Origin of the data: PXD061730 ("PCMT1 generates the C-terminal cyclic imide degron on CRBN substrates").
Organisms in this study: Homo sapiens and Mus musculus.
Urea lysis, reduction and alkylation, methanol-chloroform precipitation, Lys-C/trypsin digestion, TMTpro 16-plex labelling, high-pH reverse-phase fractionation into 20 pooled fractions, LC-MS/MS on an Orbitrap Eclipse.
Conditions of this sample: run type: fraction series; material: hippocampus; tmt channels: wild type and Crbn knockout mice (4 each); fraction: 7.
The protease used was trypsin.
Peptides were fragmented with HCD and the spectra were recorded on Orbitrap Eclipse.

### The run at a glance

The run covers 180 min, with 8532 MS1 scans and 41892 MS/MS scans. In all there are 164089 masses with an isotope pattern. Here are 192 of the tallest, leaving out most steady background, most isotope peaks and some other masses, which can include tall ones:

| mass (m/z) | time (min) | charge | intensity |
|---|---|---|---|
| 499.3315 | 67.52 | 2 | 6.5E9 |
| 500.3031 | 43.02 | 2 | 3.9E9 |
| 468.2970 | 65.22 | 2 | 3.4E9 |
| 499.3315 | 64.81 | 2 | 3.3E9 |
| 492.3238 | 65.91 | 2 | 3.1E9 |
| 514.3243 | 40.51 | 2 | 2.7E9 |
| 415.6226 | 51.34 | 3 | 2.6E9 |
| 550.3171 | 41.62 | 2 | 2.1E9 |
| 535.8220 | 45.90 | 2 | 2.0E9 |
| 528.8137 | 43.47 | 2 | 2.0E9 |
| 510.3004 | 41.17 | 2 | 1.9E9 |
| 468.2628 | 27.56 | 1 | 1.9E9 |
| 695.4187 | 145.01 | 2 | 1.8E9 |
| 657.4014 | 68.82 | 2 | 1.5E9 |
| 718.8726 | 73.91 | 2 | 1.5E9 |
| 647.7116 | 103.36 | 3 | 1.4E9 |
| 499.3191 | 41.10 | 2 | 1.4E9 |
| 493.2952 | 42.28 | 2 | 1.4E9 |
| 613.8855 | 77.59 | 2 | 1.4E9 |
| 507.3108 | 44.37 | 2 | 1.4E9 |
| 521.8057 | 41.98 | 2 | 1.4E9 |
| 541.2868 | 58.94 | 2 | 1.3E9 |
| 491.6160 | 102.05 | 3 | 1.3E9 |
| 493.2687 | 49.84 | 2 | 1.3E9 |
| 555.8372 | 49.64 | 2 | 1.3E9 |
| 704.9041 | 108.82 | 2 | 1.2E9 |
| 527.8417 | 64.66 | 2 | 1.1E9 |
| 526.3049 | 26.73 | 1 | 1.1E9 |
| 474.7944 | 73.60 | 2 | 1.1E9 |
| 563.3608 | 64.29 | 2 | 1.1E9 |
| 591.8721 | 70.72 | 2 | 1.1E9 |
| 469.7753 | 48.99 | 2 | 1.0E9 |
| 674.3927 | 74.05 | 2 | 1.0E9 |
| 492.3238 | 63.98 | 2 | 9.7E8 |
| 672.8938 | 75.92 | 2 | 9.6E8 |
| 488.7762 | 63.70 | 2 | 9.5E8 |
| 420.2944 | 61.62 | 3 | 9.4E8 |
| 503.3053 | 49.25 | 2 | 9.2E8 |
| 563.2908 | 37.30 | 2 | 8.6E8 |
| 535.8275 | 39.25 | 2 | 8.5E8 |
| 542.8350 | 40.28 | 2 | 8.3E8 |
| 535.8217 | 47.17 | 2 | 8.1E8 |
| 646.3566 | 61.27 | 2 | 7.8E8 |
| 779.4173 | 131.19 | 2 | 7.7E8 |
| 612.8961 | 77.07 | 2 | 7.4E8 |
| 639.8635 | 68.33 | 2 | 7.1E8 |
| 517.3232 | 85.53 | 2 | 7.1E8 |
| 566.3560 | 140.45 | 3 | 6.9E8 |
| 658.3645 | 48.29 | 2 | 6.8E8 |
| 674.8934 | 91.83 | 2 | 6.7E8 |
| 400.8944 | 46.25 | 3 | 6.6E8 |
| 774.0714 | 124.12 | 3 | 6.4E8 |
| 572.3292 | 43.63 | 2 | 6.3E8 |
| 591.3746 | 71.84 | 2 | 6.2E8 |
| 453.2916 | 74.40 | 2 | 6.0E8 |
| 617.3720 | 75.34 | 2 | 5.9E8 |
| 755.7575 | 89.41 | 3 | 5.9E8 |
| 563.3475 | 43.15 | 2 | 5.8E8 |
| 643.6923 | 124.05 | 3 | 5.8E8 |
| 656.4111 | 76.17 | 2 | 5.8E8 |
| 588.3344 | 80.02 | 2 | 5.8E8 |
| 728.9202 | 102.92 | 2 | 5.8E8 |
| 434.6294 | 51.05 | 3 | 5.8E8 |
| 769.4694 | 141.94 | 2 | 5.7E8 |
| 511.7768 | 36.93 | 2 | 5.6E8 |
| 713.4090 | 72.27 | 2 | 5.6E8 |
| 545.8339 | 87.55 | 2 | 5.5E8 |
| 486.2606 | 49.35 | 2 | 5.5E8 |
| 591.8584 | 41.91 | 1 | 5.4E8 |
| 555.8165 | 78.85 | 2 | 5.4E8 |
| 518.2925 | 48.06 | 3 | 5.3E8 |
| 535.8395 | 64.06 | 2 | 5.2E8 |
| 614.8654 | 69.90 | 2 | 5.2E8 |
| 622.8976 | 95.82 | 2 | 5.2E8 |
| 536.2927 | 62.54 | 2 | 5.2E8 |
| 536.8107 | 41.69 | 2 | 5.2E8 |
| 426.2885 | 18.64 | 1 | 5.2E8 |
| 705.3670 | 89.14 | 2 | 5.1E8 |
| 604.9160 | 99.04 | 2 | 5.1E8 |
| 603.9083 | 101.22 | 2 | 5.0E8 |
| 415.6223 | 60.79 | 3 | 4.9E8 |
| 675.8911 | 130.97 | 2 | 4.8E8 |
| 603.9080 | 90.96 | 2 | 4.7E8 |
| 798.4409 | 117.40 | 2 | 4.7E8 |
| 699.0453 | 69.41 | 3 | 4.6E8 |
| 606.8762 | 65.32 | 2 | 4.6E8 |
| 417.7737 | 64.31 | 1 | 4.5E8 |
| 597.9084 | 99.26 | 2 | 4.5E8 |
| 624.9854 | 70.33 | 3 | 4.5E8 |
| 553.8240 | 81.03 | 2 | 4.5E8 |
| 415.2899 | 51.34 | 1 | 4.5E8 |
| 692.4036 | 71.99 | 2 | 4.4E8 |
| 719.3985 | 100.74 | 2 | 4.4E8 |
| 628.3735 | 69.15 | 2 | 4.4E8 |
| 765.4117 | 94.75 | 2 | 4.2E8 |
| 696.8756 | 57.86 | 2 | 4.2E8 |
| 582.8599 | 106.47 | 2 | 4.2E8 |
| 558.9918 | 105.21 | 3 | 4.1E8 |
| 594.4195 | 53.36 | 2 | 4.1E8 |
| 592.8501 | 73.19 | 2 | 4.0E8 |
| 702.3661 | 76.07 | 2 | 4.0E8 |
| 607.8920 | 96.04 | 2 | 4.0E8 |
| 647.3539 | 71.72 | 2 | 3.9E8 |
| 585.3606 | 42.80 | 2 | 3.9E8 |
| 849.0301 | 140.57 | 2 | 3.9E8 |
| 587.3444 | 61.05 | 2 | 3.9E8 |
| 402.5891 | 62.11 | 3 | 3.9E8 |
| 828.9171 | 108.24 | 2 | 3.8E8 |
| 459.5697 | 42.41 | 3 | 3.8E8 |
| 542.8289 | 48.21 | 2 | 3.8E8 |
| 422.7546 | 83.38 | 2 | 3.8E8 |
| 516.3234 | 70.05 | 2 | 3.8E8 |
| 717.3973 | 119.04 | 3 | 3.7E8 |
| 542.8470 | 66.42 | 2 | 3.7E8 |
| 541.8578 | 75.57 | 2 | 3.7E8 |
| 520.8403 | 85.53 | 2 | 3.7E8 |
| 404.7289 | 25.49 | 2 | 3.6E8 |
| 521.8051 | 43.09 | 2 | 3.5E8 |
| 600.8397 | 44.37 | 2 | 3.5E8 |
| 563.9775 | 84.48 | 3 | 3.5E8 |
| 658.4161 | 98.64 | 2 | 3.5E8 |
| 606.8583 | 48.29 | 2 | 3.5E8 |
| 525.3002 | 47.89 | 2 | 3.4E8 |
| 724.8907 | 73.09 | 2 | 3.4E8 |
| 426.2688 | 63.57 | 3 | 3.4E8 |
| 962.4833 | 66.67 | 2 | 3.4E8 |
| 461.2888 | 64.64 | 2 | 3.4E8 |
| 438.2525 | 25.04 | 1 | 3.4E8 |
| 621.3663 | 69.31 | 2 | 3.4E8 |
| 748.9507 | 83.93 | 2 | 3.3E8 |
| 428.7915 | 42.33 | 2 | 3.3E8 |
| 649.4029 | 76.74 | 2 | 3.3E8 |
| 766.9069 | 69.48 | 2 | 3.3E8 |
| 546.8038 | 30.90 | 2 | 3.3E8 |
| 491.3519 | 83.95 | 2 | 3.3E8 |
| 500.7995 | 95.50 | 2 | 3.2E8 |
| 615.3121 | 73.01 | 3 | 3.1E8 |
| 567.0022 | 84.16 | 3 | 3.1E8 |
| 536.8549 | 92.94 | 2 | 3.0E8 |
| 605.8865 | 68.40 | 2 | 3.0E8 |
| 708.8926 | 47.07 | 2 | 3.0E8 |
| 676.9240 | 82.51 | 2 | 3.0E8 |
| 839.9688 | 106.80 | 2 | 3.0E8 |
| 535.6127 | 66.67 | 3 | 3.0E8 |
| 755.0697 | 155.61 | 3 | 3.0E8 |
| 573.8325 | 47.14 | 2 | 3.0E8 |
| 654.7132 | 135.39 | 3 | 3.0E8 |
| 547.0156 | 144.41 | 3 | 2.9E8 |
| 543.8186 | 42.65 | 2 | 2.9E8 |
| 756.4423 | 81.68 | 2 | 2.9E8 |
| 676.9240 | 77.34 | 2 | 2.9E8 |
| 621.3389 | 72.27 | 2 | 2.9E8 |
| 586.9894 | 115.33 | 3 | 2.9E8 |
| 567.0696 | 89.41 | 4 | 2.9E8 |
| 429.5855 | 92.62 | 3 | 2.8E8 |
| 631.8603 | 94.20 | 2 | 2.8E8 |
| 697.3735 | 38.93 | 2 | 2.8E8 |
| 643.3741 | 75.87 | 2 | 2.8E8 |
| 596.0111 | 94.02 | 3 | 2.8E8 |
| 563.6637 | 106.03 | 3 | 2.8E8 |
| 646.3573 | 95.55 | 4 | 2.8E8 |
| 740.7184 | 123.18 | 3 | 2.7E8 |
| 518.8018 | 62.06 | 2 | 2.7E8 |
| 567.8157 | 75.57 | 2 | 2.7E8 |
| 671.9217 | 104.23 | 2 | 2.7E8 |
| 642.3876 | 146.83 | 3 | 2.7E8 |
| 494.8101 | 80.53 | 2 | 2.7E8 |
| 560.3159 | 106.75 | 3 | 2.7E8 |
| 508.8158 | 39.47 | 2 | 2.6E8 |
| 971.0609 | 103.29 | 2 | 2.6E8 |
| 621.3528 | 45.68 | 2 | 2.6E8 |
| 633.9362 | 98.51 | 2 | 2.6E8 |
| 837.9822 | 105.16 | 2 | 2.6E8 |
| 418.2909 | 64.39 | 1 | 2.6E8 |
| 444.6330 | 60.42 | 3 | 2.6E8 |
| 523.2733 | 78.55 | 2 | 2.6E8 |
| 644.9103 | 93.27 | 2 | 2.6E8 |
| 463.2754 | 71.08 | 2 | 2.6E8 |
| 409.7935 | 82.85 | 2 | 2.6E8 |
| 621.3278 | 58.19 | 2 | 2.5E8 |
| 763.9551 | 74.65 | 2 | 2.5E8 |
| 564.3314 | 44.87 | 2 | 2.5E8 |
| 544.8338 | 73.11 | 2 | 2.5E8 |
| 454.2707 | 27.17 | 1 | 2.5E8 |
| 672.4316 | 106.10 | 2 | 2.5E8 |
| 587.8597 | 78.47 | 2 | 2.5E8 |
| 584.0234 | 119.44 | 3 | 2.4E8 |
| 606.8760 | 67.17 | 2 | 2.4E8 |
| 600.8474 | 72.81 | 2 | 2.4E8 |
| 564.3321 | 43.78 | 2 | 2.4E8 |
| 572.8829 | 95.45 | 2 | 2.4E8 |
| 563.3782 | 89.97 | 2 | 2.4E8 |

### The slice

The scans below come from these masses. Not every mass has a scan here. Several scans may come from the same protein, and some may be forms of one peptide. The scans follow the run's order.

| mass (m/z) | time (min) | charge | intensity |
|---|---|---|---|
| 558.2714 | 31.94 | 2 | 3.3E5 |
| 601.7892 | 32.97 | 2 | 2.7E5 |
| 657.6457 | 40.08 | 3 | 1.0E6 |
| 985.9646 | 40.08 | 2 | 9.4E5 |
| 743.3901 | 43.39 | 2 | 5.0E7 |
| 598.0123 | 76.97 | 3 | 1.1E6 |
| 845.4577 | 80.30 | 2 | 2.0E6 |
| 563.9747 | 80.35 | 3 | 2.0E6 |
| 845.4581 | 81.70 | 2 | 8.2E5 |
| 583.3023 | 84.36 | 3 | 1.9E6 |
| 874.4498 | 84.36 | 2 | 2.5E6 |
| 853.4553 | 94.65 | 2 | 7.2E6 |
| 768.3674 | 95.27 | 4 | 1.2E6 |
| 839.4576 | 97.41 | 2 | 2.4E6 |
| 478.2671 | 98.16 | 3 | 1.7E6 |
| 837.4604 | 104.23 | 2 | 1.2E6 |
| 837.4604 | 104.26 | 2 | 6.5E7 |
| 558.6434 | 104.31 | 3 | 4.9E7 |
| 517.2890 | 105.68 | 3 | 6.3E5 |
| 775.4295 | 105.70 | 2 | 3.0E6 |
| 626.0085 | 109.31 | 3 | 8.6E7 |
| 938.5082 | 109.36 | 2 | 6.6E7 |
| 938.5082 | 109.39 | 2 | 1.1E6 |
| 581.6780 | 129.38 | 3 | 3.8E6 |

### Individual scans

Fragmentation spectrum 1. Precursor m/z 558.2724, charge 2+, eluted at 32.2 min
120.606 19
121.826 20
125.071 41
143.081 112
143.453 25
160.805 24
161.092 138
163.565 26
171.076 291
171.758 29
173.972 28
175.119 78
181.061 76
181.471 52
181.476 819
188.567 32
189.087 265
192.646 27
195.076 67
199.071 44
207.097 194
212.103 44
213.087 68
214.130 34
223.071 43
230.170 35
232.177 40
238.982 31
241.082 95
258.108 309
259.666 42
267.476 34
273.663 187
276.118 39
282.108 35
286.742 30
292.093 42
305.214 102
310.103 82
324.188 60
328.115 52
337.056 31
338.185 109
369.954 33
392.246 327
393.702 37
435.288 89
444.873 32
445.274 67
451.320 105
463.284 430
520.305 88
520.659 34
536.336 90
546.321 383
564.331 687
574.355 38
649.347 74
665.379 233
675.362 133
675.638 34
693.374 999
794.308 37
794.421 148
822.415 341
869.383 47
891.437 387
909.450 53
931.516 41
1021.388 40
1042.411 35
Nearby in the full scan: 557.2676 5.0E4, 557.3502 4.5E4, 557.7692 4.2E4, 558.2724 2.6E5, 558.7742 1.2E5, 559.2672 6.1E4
Sequence: [TMTpro]-SATEESTS
P(correct): 0.99
Peak annotations: 189.087 [y2-H2O], 207.097 [y2], 276.118 [y3-H2O], 305.214 [intact tag], 392.246 [b1], 435.288 [a2], 445.274 [b2-H2O], 463.284 [b2], 536.336 [a3], 546.321 [b3-H2O], 564.331 [b3], 665.379 [a4], 675.362 [b4-H2O], 693.374 [b4], 794.421 [a5], 822.415 [b5], 891.437 [b6-H2O], 909.450 [b6]

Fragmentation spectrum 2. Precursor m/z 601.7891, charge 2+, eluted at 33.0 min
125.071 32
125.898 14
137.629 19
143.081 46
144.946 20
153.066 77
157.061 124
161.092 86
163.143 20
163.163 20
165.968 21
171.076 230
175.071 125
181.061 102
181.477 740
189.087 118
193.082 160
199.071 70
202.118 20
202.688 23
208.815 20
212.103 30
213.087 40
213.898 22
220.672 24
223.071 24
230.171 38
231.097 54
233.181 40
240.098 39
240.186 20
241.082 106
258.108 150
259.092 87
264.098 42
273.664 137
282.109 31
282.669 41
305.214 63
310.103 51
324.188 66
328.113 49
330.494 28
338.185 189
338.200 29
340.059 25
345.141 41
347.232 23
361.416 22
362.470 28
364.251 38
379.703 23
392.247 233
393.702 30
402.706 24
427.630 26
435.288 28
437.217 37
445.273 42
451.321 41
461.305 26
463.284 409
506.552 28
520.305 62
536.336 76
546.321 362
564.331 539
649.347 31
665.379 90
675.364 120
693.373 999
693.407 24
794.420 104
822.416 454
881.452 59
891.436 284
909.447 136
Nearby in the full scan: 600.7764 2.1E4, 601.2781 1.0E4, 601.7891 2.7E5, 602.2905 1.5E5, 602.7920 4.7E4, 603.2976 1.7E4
Compared with scan 1, the neutral mass is about 87.03 Da heavier. Shared peaks include that scan's b1, b2, b3, b4, b5 and b6.
Sequence: [TMTpro]-SATEESTSS
P(correct): 0.99
Peak annotations: 161.092 [int ST-CO], 171.076 [int ST-H2O], 175.071 [y2-H2O], 189.087 [int ST], 193.082 [y2], 213.087 [int TE-H2O], 231.097 [int TE], 241.082 [int EE-H2O], 259.092 [int EE], 305.214 [intact tag], 364.251 [a1], 392.247 [b1], 435.288 [a2], 445.273 [b2-H2O], 463.284 [b2], 536.336 [a3], 546.321 [b3-H2O], 564.331 [b3], 665.379 [a4], 675.364 [b4-H2O], 693.373 [b4], 794.420 [a5], 822.416 [b5], 881.452 [a6], 891.436 [b6-H2O], 909.447 [b6]

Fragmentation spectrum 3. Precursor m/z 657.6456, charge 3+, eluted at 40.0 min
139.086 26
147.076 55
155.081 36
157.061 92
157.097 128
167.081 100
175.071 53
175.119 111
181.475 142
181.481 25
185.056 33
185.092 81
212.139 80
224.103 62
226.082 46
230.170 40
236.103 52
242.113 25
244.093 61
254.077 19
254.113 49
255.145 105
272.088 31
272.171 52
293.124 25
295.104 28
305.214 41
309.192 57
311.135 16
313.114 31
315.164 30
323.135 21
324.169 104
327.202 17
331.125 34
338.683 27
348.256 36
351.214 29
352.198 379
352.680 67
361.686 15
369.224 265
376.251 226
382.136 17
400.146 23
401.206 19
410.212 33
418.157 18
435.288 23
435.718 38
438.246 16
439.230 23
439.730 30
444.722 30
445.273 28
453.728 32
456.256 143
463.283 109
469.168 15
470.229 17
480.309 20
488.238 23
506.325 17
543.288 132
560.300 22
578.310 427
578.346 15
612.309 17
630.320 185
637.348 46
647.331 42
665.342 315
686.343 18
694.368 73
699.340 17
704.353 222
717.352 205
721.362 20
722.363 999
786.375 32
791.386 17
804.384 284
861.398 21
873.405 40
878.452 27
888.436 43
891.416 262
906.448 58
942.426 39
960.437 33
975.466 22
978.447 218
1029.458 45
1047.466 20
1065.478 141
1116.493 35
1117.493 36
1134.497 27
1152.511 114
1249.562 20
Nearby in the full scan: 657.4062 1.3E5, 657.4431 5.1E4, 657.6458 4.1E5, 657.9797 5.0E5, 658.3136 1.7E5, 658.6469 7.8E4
Sequence: [TMTpro]-ASDSGPSSSSSSSSSPPR
P(correct): 0.99
Peak annotations: 147.076 [int SS-CO], 155.081 [int GP], 157.061 [int SS-H2O], 157.097 [int PS-CO], 167.081 [int PS-H2O], 175.071 [int SS], 175.119 [y1], 185.092 [int PS], 224.103 [int SGP-H2O], 242.113 [int SGP], 255.145 [y2-NH3], 272.171 [y2], 305.214 [intact tag], 348.256 [a1], 351.214 [y3-H2O], 352.198 [y3-NH3], 369.224 [y3], 376.251 [b1], 435.288 [a2], 438.246 [y4-H2O], 439.230 [y4-NH3], 445.273 [b2-H2O], 456.256 [y4], 463.283 [b2], 543.288 [y5], 560.300 [b3-H2O], 578.310 [b3], 612.309 [y6-H2O], 630.320 [y6], 637.348 [a4], 647.331 [b4-H2O], 665.342 [b4], 694.368 [a5], 699.340 [y7-H2O], 704.353 [b5-H2O], 717.352 [y7], 722.363 [b5], 786.375 [y8-H2O], 804.384 [y8], 873.405 [y9-H2O], 878.452 [a7], 888.436 [b7-H2O], 891.416 [y9], 906.448 [b7], 960.437 [y10-H2O], 975.466 [b8-H2O], 978.447 [y10], 1047.466 [y11-H2O], 1065.478 [y11], 1134.497 [y12-H2O], 1152.511 [y12], 1249.562 [y13]

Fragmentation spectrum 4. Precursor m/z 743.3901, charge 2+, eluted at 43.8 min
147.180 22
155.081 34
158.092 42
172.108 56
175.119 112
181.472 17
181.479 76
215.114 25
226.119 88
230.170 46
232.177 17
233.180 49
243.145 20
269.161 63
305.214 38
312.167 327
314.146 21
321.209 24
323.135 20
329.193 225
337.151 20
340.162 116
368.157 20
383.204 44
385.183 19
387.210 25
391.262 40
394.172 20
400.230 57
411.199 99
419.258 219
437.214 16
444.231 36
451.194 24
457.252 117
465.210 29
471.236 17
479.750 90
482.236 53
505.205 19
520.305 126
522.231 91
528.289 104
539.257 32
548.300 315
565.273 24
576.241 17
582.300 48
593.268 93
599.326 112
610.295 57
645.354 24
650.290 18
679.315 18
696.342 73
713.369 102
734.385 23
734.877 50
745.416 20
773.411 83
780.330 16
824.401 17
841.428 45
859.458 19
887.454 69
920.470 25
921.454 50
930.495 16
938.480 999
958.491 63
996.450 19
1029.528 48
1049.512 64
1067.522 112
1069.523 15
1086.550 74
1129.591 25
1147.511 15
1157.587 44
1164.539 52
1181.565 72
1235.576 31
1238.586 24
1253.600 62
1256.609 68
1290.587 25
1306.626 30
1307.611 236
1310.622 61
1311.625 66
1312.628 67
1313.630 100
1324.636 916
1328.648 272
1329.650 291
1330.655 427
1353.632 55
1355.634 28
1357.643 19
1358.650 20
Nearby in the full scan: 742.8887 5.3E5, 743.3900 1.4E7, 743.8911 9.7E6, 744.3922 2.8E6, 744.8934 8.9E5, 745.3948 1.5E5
Sequence: [TMTpro]-NEPQNAAGAPGR
P(correct): 0.99
Peak annotations: 155.081 [int PG], 158.092 [y1-NH3], 175.119 [y1], 215.114 [y2-NH3], 226.119 [int PQ], 305.214 [intact tag], 312.167 [y3-NH3], 314.146 [int QNA], 329.193 [y3], 340.162 [int PQN], 383.204 [y4-NH3], 385.183 [int QNAA], 391.262 [a1], 400.230 [y4], 411.199 [int PQNA], 419.258 [b1], 457.252 [y5], 482.236 [int PQNAA], 520.305 [a2], 528.289 [y6], 539.257 [int PQNAAG], 548.300 [b2], 582.300 [y7-NH3], 599.326 [y7], 645.354 [b3], 696.342 [y8-NH3], 713.369 [y8], 734.385 [prec-H2O^2], 734.877 [prec-NH3^2], 745.416 [a4], 773.411 [b4], 824.401 [y9-NH3], 841.428 [y9], 859.458 [a5], 887.454 [b5], 921.454 [y10-NH3], 930.495 [a6], 938.480 [y10], 958.491 [b6], 1029.528 [b7], 1049.512 [y11-H2O], 1067.522 [y11], 1069.523 [b8-NH3], 1086.550 [b8], 1129.591 [a9], 1157.587 [b9]

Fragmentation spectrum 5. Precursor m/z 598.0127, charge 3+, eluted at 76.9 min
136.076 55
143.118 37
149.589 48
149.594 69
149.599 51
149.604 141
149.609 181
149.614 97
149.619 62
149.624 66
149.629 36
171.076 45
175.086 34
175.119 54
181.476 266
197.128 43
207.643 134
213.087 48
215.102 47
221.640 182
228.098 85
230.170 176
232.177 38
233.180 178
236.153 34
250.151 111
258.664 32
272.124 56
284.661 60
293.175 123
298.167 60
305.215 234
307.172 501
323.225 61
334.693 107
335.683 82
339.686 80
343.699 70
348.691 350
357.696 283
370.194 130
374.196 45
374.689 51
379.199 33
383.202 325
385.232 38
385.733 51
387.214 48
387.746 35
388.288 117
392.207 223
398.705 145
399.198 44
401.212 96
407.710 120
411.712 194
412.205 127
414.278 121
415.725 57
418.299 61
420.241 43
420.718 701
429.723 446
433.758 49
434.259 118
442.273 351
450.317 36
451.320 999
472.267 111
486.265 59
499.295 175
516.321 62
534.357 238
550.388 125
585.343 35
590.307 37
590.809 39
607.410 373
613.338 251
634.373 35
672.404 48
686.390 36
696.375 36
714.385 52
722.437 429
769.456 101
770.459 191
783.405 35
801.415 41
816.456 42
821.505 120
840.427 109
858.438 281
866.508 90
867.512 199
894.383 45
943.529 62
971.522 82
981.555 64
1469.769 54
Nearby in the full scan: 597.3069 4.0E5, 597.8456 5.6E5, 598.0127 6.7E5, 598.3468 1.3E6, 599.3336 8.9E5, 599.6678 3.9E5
Sequence: [TMTpro]-HGNTSGLVDGVK[TMTpro]
P(correct): 0.99
Peak annotations: 215.102 [int VD], 221.640 [b1^2], 250.151 [b2^2], 272.124 [int VDG], 298.167 [b3-H2O^2], 305.215 [intact tag], 307.172 [b3^2], 348.691 [b4-H2O^2], 357.696 [b4^2], 392.207 [b5-H2O^2], 401.212 [b5^2], 414.278 [a1], 420.718 [b6-H2O^2], 429.723 [b6^2], 442.273 [b1], 451.320 [y1], 486.265 [b7^2], 499.295 [b2], 550.388 [y2], 585.343 [a3], 607.410 [y3], 613.338 [b3], 686.390 [a4], 696.375 [b4-H2O], 714.385 [b4], 722.437 [y4], 783.405 [b5-H2O], 801.415 [b5], 821.505 [y5], 840.427 [b6-H2O], 858.438 [b6], 943.529 [a7], 971.522 [b7]

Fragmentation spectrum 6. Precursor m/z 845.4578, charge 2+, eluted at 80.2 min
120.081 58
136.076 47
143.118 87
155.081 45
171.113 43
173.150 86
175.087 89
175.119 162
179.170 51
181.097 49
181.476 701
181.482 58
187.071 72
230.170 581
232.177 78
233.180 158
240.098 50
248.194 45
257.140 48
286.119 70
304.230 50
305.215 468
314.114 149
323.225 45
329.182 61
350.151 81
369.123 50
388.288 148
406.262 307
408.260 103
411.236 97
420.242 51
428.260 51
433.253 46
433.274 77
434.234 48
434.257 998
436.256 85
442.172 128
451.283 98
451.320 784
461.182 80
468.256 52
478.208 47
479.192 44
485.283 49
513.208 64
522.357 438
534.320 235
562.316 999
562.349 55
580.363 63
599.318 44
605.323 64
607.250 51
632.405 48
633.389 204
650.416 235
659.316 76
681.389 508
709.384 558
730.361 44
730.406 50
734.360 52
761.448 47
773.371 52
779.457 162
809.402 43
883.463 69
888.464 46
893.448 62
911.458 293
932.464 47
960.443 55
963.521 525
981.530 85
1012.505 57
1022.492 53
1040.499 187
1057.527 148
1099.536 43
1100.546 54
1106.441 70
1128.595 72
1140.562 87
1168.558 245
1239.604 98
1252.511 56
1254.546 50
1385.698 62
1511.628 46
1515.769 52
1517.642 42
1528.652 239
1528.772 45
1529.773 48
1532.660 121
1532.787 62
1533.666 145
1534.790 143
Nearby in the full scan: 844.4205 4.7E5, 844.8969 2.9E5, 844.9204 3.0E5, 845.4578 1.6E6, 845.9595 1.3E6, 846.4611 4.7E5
Sequence: [TMTpro]-EQFW[Oxidation]EQAK[TMTpro]
P(correct): 0.90
Peak annotations: 120.081 [imm. F], 305.215 [intact tag], 350.151 [int FW[Oxidation]], 406.262 [a1], 434.257 [b1], 451.320 [y1], 461.182 [int FW[Oxidation]E-H2O], 478.208 [int QFW[Oxidation]], 479.192 [int FW[Oxidation]E], 522.357 [y2], 534.320 [a2], 562.316 [b2], 607.250 [int QFW[Oxidation]E], 632.405 [y3-H2O], 633.389 [y3-NH3], 650.416 [y3], 681.389 [a3], 709.384 [b3], 761.448 [y4-H2O], 779.457 [y4], 883.463 [a4], 893.448 [b4-H2O], 911.458 [b4], 963.521 [y5-H2O], 981.530 [y5], 1012.505 [a5], 1022.492 [b5-H2O], 1040.499 [b5], 1128.595 [y6], 1140.562 [a6], 1168.558 [b6], 1239.604 [b7]

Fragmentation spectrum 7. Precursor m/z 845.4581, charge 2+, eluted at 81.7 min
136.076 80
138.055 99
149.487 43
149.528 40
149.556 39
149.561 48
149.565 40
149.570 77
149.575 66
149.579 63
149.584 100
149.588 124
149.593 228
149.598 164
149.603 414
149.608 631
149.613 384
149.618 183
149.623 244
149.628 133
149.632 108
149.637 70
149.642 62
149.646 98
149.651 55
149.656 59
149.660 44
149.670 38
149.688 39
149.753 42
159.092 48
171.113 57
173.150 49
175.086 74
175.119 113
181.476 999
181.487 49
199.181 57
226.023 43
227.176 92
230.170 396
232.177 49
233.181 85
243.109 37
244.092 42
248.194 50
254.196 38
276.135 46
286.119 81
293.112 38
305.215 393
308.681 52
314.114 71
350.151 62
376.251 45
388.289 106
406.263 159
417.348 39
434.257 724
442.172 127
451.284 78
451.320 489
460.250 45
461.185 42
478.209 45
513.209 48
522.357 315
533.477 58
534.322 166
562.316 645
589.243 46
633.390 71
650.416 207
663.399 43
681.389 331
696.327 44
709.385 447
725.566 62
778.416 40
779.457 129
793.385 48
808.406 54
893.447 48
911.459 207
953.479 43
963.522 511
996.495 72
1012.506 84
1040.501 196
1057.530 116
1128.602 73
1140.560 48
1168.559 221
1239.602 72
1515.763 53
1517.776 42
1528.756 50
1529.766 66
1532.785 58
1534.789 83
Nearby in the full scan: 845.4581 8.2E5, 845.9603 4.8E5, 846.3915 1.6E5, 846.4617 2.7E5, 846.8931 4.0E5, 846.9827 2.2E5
Same precursor as scan 6, but 2 min later. Recurring here: that scan's b5, b6, b7, y1, y2, y3, y4 and y6.
Sequence: [TMTpro]-EQFW[Oxidation]EQAK[TMTpro]
P(correct): 0.90
Peak annotations: 159.092 [imm. W], 305.215 [intact tag], 406.263 [a1], 434.257 [b1], 451.320 [y1], 478.209 [int QFW[Oxidation]], 522.357 [y2], 534.322 [a2], 562.316 [b2], 633.390 [y3-NH3], 650.416 [y3], 681.389 [a3], 709.385 [b3], 779.457 [y4], 893.447 [b4-H2O], 911.459 [b4], 963.522 [y5-H2O], 1012.506 [a5], 1040.501 [b5], 1128.602 [y6], 1140.560 [a6], 1168.559 [b6], 1239.602 [b7]

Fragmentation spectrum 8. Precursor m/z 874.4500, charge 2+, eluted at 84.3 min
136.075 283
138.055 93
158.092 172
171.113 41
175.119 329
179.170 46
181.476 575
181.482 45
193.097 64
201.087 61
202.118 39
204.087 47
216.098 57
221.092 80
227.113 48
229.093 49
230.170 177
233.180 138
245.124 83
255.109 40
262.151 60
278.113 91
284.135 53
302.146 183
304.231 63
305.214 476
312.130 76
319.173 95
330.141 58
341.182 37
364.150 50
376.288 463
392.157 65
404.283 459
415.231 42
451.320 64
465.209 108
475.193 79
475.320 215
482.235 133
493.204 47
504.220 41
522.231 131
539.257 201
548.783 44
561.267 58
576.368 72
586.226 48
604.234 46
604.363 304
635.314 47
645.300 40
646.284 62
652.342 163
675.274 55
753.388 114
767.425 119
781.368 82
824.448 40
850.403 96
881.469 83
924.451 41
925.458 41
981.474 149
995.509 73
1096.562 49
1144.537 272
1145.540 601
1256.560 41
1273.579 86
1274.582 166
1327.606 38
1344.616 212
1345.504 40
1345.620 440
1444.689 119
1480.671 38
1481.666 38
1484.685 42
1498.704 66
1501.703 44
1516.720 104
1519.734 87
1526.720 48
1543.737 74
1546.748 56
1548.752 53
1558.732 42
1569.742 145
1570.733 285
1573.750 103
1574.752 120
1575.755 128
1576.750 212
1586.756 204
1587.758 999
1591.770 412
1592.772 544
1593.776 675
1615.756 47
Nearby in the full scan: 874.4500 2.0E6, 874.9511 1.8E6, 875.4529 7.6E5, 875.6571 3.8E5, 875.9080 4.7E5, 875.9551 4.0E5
Sequence: [TMTpro]-VAEYGGNTLGYGSR
P(correct): 0.99
Peak annotations: 136.075 [imm. Y], 158.092 [y1-NH3], 175.119 [y1], 229.093 [int GGN], 245.124 [y2-NH3], 262.151 [y2], 278.113 [int YGG], 302.146 [y3-NH3], 305.214 [intact tag], 319.173 [y3], 330.141 [int GGNT], 364.150 [int AEY], 376.288 [a1], 392.157 [int YGGN], 404.283 [b1], 465.209 [y4-NH3], 475.320 [b2], 482.235 [y4], 522.231 [y5-NH3], 539.257 [y5], 576.368 [a3], 604.363 [b3], 635.314 [y6-NH3], 652.342 [y6], 753.388 [y7], 767.425 [b4], 824.448 [b5], 850.403 [y8-NH3], 881.469 [b6], 924.451 [y9], 925.458 [y9 isotope], 981.474 [y10], 995.509 [b7], 1096.562 [b8], 1144.537 [y11], 1256.560 [y12-NH3], 1273.579 [y12], 1344.616 [y13]

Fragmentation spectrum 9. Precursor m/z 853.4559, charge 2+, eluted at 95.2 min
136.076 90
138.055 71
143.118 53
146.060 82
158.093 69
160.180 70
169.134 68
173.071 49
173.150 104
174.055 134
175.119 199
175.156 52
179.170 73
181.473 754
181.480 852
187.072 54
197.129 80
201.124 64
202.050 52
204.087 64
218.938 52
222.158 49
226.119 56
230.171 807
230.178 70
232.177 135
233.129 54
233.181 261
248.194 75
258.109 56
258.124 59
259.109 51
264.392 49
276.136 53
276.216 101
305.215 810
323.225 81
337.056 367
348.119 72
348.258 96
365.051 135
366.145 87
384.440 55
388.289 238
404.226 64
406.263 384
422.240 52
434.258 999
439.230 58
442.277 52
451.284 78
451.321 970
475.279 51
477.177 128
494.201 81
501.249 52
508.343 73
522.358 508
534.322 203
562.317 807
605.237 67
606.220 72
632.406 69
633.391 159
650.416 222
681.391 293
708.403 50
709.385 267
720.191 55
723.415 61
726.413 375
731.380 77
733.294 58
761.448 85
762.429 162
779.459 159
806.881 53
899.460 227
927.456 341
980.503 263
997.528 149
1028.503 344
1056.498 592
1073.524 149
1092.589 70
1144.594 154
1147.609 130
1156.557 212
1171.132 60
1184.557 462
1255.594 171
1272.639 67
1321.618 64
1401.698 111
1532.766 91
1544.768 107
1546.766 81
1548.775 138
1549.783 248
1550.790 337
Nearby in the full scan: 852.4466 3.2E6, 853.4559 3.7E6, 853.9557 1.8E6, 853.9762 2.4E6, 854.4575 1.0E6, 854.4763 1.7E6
Compared with scan 7, this peptide measures about 16.00 Da heavier. Recurring here: that scan's b1, b2, b3, y1, y2, y3 and y4. Moved by the same mass: scan 7's b4 to 927.456, b5 to 1056.498, b6 to 1184.557, b7 to 1255.594, y6 to 1144.594.
Sequence: [TMTpro]-EQFW[Dioxidation]EQAK[TMTpro]
P(correct): 0.90
Peak annotations: 258.109 [int EQ], 276.136 [int QF], 305.215 [intact tag], 348.119 [int W[Dioxidation]E], 366.145 [int FW[Dioxidation]], 406.263 [a1], 434.258 [b1], 451.321 [y1], 494.201 [int QFW[Dioxidation]], 522.358 [y2], 534.322 [a2], 562.317 [b2], 632.406 [y3-H2O], 633.391 [y3-NH3], 650.416 [y3], 681.391 [a3], 709.385 [b3], 761.448 [y4-H2O], 762.429 [y4-NH3], 779.459 [y4], 899.460 [a4], 927.456 [b4], 980.503 [y5-NH3], 997.528 [y5], 1028.503 [a5], 1056.498 [b5], 1144.594 [y6], 1156.557 [a6], 1184.557 [b6], 1255.594 [b7]

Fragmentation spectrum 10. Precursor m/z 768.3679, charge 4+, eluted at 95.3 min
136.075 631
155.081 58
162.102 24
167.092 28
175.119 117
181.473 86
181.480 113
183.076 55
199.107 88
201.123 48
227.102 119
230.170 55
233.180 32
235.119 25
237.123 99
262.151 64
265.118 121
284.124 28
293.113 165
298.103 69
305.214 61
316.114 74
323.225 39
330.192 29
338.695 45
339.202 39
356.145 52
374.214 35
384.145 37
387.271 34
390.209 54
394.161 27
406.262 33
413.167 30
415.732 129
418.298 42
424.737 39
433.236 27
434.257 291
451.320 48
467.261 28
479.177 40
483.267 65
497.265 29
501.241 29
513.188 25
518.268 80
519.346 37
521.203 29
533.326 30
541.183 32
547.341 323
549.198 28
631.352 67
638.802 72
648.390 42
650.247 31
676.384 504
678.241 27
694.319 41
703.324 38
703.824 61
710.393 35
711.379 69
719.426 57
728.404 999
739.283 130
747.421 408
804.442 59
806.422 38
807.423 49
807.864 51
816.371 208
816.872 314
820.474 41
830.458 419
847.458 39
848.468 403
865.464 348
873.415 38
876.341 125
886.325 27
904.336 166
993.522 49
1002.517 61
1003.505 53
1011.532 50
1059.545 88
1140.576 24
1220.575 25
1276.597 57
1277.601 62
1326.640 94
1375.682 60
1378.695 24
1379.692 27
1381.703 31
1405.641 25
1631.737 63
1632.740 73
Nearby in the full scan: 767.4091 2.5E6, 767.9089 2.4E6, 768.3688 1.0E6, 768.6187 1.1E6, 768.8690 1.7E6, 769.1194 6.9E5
Sequence: [TMTpro]-EIEATYEADIPEEGC[Carbamidomethyl]GHHPLQQSR
P(correct): 0.99
Peak annotations: 136.075 [imm. Y], 175.119 [y1], 199.107 [int PE-CO], 227.102 [int PE], 235.119 [int HP], 237.123 [int TY-CO], 262.151 [y2], 265.118 [int TY], 293.113 [int YE], 298.103 [int EAD-H2O], 305.214 [intact tag], 316.114 [int EAD], 339.202 [int PLQ], 356.145 [int PEE], 390.209 [y3], 394.161 [int TYE], 406.262 [a1], 413.167 [int PEEG], 433.236 [y7^2], 434.257 [b1], 467.261 [int PLQQ], 479.177 [int YEAD], 501.241 [y4-NH3], 518.268 [y4], 519.346 [a2], 547.341 [b2], 631.352 [y5], 638.802 [y11^2], 648.390 [a3], 676.384 [b3], 694.319 [y12-H2O^2], 703.324 [y12^2], 703.824 [y12^2 isotope], 710.393 [y6-H2O], 711.379 [y6-NH3], 719.426 [a4], 728.404 [y6], 747.421 [b4], 807.864 [y14-NH3^2], 816.371 [y14^2], 816.872 [y14^2 isotope], 820.474 [a5], 830.458 [b5-H2O], 847.458 [y7-H2O], 848.468 [b5], 865.464 [y7], 993.522 [b6-H2O], 1002.517 [y8], 1011.532 [b6], 1059.545 [y9], 1140.576 [b7], 1276.597 [y11], 1277.601 [y11 isotope], 1326.640 [b9], 1405.641 [y12], 1631.737 [y14], 1632.740 [y14 isotope]

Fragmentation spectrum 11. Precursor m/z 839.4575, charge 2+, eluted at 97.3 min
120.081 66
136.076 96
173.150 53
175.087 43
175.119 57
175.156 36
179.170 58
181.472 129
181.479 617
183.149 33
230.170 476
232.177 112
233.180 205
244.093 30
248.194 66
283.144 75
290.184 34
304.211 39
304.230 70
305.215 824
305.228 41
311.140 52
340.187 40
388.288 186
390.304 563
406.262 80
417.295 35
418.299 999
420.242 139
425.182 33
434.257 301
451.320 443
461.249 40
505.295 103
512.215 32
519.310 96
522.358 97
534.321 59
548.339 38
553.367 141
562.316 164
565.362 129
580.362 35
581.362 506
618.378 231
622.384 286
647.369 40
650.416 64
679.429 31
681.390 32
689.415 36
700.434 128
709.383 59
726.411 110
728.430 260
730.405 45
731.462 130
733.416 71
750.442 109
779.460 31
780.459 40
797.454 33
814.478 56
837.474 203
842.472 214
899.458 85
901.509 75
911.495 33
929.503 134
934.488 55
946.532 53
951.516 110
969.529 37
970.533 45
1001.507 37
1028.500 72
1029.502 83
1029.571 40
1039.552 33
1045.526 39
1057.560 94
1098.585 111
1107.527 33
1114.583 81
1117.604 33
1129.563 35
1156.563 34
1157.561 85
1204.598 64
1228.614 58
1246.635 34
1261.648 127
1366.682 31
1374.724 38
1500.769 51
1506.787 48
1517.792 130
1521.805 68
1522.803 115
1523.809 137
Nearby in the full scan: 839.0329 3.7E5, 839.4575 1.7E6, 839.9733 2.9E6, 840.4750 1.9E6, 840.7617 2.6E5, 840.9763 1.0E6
Compared with scan 6, this peptide measures about 12.00 Da lighter. The peaks in common include scan 6's b1, b2, b3, y1, y2, y3 and y4. Moved by the same mass: that scan's b4 to 899.458, b5 to 1028.500, b6 to 1156.563, y5 to 969.529.
Sequence: [TMTpro]-EQFW[Trp->Kynurenin]EQAK[TMTpro]
P(correct): 0.90
Peak annotations: 120.081 [imm. F], 305.215 [intact tag], 406.262 [a1], 434.257 [b1], 451.320 [y1], 522.358 [y2], 534.321 [a2], 562.316 [b2], 650.416 [y3], 681.390 [a3], 709.383 [b3], 779.460 [y4], 899.458 [b4], 951.516 [y5-H2O], 969.529 [y5], 970.533 [y5 isotope], 1028.500 [b5], 1029.502 [b5 isotope], 1098.585 [y6-H2O], 1156.563 [b6]

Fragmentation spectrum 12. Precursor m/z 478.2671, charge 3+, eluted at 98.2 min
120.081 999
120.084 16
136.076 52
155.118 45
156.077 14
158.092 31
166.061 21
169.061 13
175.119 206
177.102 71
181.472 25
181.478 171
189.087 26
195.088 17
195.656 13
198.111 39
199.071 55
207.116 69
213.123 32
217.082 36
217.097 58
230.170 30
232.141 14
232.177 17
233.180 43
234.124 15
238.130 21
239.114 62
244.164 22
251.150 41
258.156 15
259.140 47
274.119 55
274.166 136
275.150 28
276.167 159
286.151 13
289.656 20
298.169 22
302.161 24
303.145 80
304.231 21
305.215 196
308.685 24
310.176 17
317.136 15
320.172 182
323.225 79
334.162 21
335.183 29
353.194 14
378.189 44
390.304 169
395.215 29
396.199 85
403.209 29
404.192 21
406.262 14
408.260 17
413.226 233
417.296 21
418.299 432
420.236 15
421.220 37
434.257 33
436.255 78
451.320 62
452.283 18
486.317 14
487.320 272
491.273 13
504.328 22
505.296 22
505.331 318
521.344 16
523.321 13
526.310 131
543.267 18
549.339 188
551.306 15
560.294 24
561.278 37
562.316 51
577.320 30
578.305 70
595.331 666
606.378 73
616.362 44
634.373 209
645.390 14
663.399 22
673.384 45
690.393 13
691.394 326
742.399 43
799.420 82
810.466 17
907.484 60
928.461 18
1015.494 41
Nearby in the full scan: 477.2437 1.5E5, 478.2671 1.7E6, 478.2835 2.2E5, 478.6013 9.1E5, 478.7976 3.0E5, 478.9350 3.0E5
Sequence: [TMTpro]-LSEGFS[Dehydrated]IHTR
P(correct): 0.90
Peak annotations: 120.081 [imm. F], 158.092 [y1-NH3], 175.119 [y1], 189.087 [int SE-CO], 198.111 [y3-H2O^2], 199.071 [int SE-H2O], 207.116 [y3^2], 217.082 [int SE], 217.097 [int FS[Dehydrated]], 239.114 [int HT], 251.150 [int IH], 258.156 [y2-H2O], 259.140 [y2-NH3], 274.119 [int GFS[Dehydrated]], 276.167 [y2], 289.656 [y5-NH3^2], 298.169 [y5^2], 302.161 [int S[Dehydrated]IH-H2O], 305.215 [intact tag], 320.172 [int S[Dehydrated]IH], 390.304 [a1], 395.215 [y3-H2O], 396.199 [y3-NH3], 413.226 [y3], 418.299 [b1], 421.220 [int S[Dehydrated]IHT], 487.320 [b2-H2O], 505.331 [b2], 526.310 [y4], 577.320 [y5-H2O], 578.305 [y5-NH3], 595.331 [y5], 606.378 [a3], 616.362 [b3-H2O], 634.373 [b3], 663.399 [a4], 673.384 [b4-H2O], 691.394 [b4], 742.399 [y6], 799.420 [y7], 907.484 [b6], 928.461 [y8], 1015.494 [y9]

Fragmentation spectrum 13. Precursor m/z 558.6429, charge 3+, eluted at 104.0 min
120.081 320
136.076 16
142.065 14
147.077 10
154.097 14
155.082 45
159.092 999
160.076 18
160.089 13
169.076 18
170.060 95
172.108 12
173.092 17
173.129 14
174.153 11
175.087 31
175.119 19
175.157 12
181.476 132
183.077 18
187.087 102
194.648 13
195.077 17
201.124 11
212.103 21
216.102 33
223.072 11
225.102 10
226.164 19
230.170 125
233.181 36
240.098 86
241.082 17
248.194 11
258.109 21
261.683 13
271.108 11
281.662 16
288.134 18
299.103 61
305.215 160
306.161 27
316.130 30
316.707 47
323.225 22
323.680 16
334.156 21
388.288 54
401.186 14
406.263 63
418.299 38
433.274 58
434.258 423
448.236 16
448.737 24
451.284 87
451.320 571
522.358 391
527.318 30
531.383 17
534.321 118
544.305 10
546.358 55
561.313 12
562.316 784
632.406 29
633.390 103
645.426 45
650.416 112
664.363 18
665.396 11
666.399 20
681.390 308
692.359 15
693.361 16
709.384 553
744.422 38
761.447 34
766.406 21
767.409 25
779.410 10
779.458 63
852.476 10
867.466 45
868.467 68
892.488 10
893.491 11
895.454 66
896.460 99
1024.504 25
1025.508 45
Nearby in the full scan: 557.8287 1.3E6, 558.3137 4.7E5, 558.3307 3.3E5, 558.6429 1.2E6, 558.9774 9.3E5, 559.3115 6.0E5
Relative to scan 11, this peptide measures about 3.99 Da lighter. Shared peaks include scan 11's b1, b2, b3, y1, y2, y3 and y4. Moved by the same mass: scan 11's b5 to 1024.504.
Sequence: [TMTpro]-EQFWEQAK[TMTpro]
P(correct): 0.99
Peak annotations: 120.081 [imm. F], 159.092 [imm. W], 226.164 [y1^2], 240.098 [int EQ-H2O], 258.109 [int EQ], 261.683 [y2^2], 288.134 [int WE-CO], 305.215 [intact tag], 306.161 [int FW-CO], 316.130 [int WE], 334.156 [int FW], 406.263 [a1], 434.258 [b1], 451.320 [y1], 522.358 [y2], 534.321 [a2], 544.305 [b2-H2O], 562.316 [b2], 632.406 [y3-H2O], 633.390 [y3-NH3], 650.416 [y3], 681.390 [a3], 692.359 [b3-NH3], 709.384 [b3], 761.447 [y4-H2O], 779.458 [y4], 1024.504 [b5]

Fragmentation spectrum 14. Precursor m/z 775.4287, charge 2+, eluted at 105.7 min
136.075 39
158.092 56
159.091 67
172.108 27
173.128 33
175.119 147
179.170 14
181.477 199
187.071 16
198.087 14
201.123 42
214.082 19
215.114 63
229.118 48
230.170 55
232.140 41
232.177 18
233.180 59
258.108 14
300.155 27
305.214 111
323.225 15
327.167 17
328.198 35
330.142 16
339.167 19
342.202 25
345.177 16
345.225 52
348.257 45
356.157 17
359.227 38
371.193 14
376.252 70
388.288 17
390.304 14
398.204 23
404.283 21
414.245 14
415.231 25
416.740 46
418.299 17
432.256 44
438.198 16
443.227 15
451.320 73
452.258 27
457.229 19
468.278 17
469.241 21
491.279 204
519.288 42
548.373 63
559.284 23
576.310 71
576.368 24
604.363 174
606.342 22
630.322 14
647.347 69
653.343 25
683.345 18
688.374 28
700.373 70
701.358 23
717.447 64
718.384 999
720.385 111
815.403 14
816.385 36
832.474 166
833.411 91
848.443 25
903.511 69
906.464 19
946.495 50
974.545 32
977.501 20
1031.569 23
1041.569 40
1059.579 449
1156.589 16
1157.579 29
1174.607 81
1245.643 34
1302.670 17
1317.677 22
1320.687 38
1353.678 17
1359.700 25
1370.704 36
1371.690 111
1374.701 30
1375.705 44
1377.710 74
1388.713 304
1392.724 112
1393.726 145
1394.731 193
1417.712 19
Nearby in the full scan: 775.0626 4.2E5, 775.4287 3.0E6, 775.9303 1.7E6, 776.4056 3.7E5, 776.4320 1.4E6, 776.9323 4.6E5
Sequence: [TMTpro]-ADLIDAAGSSLGR
P(correct): 0.99
Peak annotations: 158.092 [y1-NH3], 173.128 [int SL-CO], 175.119 [y1], 187.071 [int DA], 201.123 [int SL], 215.114 [y2-NH3], 229.118 [int DL], 232.140 [y2], 258.108 [int DAA], 300.155 [int IDA], 305.214 [intact tag], 328.198 [y3-NH3], 342.202 [int DLI], 345.177 [int GSSL], 345.225 [y3], 348.257 [a1], 371.193 [int IDAA], 376.252 [b1], 414.245 [y4-H2O], 415.231 [y4-NH3], 432.256 [y4], 457.229 [int DLID], 491.279 [b2], 519.288 [y5], 559.284 [y6-NH3], 576.310 [y6], 576.368 [a3], 604.363 [b3], 630.322 [y7-NH3], 647.347 [y7], 700.373 [y8-H2O], 701.358 [y8-NH3], 717.447 [b4], 718.384 [y8], 815.403 [y9-H2O], 816.385 [y9-NH3], 832.474 [b5], 833.411 [y9], 903.511 [b6], 946.495 [y10], 974.545 [b7], 1031.569 [b8], 1041.569 [y11-H2O], 1059.579 [y11], 1156.589 [y12-H2O], 1157.579 [y12-NH3], 1174.607 [y12]

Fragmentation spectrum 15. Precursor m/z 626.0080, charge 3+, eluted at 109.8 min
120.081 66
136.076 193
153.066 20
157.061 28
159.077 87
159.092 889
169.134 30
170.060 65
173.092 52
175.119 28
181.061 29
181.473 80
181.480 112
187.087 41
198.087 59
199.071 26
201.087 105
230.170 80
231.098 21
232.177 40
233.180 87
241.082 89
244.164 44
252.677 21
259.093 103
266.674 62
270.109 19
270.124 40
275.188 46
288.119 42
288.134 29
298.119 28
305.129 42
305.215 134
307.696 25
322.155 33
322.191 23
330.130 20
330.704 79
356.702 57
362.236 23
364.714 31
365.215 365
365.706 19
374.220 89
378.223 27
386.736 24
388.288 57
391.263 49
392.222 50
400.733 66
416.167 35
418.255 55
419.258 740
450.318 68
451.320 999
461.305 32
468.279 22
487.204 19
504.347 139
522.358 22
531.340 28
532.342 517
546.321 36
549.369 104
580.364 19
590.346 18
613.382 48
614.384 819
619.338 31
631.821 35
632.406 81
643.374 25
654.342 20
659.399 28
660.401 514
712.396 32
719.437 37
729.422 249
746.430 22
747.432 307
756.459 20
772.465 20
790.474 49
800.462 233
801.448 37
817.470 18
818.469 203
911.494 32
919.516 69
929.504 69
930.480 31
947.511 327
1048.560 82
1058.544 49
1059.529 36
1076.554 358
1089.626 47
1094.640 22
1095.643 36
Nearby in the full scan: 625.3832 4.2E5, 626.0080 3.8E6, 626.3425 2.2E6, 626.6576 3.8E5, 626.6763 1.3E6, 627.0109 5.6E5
Sequence: [TMTpro]-NLQSAEEWYK[TMTpro]
P(correct): 0.99
Peak annotations: 136.076 [imm. Y], 159.077 [int SA], 159.092 [imm. W], 173.092 [int AE-CO], 201.087 [int AE], 231.098 [int EE-CO], 241.082 [int EE-H2O], 259.093 [int EE], 270.109 [int SAE-H2O], 288.119 [int SAE], 305.215 [intact tag], 307.696 [y2^2], 330.130 [int AEE], 391.263 [a1], 392.222 [y3-NH3^2], 400.733 [y3^2], 419.258 [b1], 451.320 [y1], 504.347 [a2], 532.342 [b2], 614.384 [y2], 632.406 [a3], 643.374 [b3-NH3], 660.401 [b3], 719.437 [a4], 729.422 [b4-H2O], 747.432 [b4], 790.474 [a5], 800.462 [y3], 801.448 [b5-NH3], 818.469 [b5], 911.494 [y4-H2O], 919.516 [a6], 929.504 [y4], 930.480 [b6-NH3], 947.511 [b6], 1048.560 [a7], 1058.544 [y5], 1059.529 [b7-NH3], 1076.554 [b7]

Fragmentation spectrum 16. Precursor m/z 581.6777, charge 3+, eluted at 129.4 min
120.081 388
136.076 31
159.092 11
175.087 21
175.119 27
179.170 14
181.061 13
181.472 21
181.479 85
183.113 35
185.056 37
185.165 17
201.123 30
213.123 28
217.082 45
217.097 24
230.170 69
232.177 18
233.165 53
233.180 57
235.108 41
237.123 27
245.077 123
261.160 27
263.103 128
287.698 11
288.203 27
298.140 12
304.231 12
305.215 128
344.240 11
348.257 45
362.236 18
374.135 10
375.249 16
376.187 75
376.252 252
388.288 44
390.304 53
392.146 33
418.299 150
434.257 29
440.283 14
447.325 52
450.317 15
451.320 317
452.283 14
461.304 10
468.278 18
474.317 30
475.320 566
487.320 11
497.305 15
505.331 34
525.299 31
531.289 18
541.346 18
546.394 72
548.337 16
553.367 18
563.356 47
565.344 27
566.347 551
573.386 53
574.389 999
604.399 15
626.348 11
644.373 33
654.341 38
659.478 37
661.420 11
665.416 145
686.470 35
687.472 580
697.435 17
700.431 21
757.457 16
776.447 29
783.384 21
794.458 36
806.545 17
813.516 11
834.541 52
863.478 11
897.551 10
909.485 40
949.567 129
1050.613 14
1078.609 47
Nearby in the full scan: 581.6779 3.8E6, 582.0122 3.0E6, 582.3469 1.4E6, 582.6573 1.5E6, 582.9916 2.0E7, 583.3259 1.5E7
Sequence: [TMTpro]-GIVFLDEVDK[TMTpro]
P(correct): 0.60
Runners-up: [TMTpro]-GIVLFDEVDK[TMTpro] - 0.35
Peak annotations (best match): 120.081 [imm. F], 217.082 [int DE-CO], 233.165 [int FL-CO], 245.077 [int DE], 261.160 [int FL], 305.215 [intact tag], 362.236 [b1], 376.187 [int FLD], 447.325 [a2], 451.320 [y1], 475.320 [b2], 546.394 [a3], 548.337 [y2-H2O], 566.347 [y2], 574.389 [b3], 626.348 [y8-NH3^2], 665.416 [y3], 776.447 [y4-H2O], 794.458 [y4], 806.545 [a5], 834.541 [b5], 909.485 [y5], 949.567 [b6], 1050.613 [a7], 1078.609 [b7]

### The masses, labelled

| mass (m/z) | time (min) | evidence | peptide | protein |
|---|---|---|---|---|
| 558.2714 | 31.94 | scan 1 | [TMTpro]-SATEESTS | Ina |
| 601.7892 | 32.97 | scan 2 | [TMTpro]-SATEESTSS | Ina |
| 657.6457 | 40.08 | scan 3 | [TMTpro]-ASDSGPSSSSSSSSSPPR | Dbn1 |
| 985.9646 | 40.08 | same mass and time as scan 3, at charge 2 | [TMTpro]-ASDSGPSSSSSSSSSPPR | Dbn1 |
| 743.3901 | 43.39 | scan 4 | [TMTpro]-NEPQNAAGAPGR | Rab5c |
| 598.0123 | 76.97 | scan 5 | [TMTpro]-HGNTSGLVDGVK[TMTpro] | Dis3l2 |
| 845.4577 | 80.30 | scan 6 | [TMTpro]-EQFW[Oxidation]EQAK[TMTpro] | Dbn1 |
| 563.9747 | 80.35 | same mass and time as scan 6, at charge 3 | [TMTpro]-EQFW[Oxidation]EQAK[TMTpro] | Dbn1 |
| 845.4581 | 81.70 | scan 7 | [TMTpro]-EQFW[Oxidation]EQAK[TMTpro] | Dbn1 |
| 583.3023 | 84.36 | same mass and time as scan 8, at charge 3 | [TMTpro]-VAEYGGNTLGYGSR | Hectd4 |
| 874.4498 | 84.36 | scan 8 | [TMTpro]-VAEYGGNTLGYGSR | Hectd4 |
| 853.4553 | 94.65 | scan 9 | [TMTpro]-EQFW[Dioxidation]EQAK[TMTpro] | Dbn1 |
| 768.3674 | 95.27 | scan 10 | [TMTpro]-EIEATYEADIPEEGC[Carbamidomethyl]GHHPLQQSR | Dis3l2 |
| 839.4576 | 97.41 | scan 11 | [TMTpro]-EQFW[Trp->Kynurenin]EQAK[TMTpro] | Dbn1 |
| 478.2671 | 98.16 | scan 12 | [TMTpro]-LSEGFS[Dehydrated]IHTR | Psmb1 |
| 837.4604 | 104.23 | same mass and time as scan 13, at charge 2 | [TMTpro]-EQFWEQAK[TMTpro] | Dbn1 |
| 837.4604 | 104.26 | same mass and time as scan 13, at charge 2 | [TMTpro]-EQFWEQAK[TMTpro] | Dbn1 |
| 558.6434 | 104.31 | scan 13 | [TMTpro]-EQFWEQAK[TMTpro] | Dbn1 |
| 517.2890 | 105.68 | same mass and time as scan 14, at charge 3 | [TMTpro]-ADLIDAAGSSLGR | Hectd4 |
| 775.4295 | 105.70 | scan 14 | [TMTpro]-ADLIDAAGSSLGR | Hectd4 |
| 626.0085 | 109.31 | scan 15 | [TMTpro]-NLQSAEEWYK[TMTpro] | Ina |
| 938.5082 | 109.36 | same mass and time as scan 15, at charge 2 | [TMTpro]-NLQSAEEWYK[TMTpro] | Ina |
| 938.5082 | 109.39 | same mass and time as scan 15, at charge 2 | [TMTpro]-NLQSAEEWYK[TMTpro] | Ina |
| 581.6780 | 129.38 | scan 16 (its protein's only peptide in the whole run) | [TMTpro]-GIVFLDEVDK[TMTpro] (uncertain) | Clpx, if the peptide is right (rests on one peptide) |

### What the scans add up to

- Scans 1, 2 and 15: 3 peptides of Alpha-internexin (Ina, P46660). These scans cover residues 279-288 and 489-497 of its 501 residues.
- Scans 3, 6, 7, 9, 11 and 13: 2 peptides of Drebrin (Dbn1, Q9QXS6). These scans cover residues 178-185 and 330-347 of its 706 residues.
- Scans 5 and 10: 2 peptides of DIS3-like exonuclease 2 (Dis3l2, Q8CI75). These scans cover residues 132-155 and 178-189 of its 870 residues.
- Scans 8 and 14: 2 peptides of HECT domain E3 ubiquitin protein ligase 4 (Hectd4, E9Q2E4). These scans cover residues 584-596 and 1124-1137 of its 4418 residues.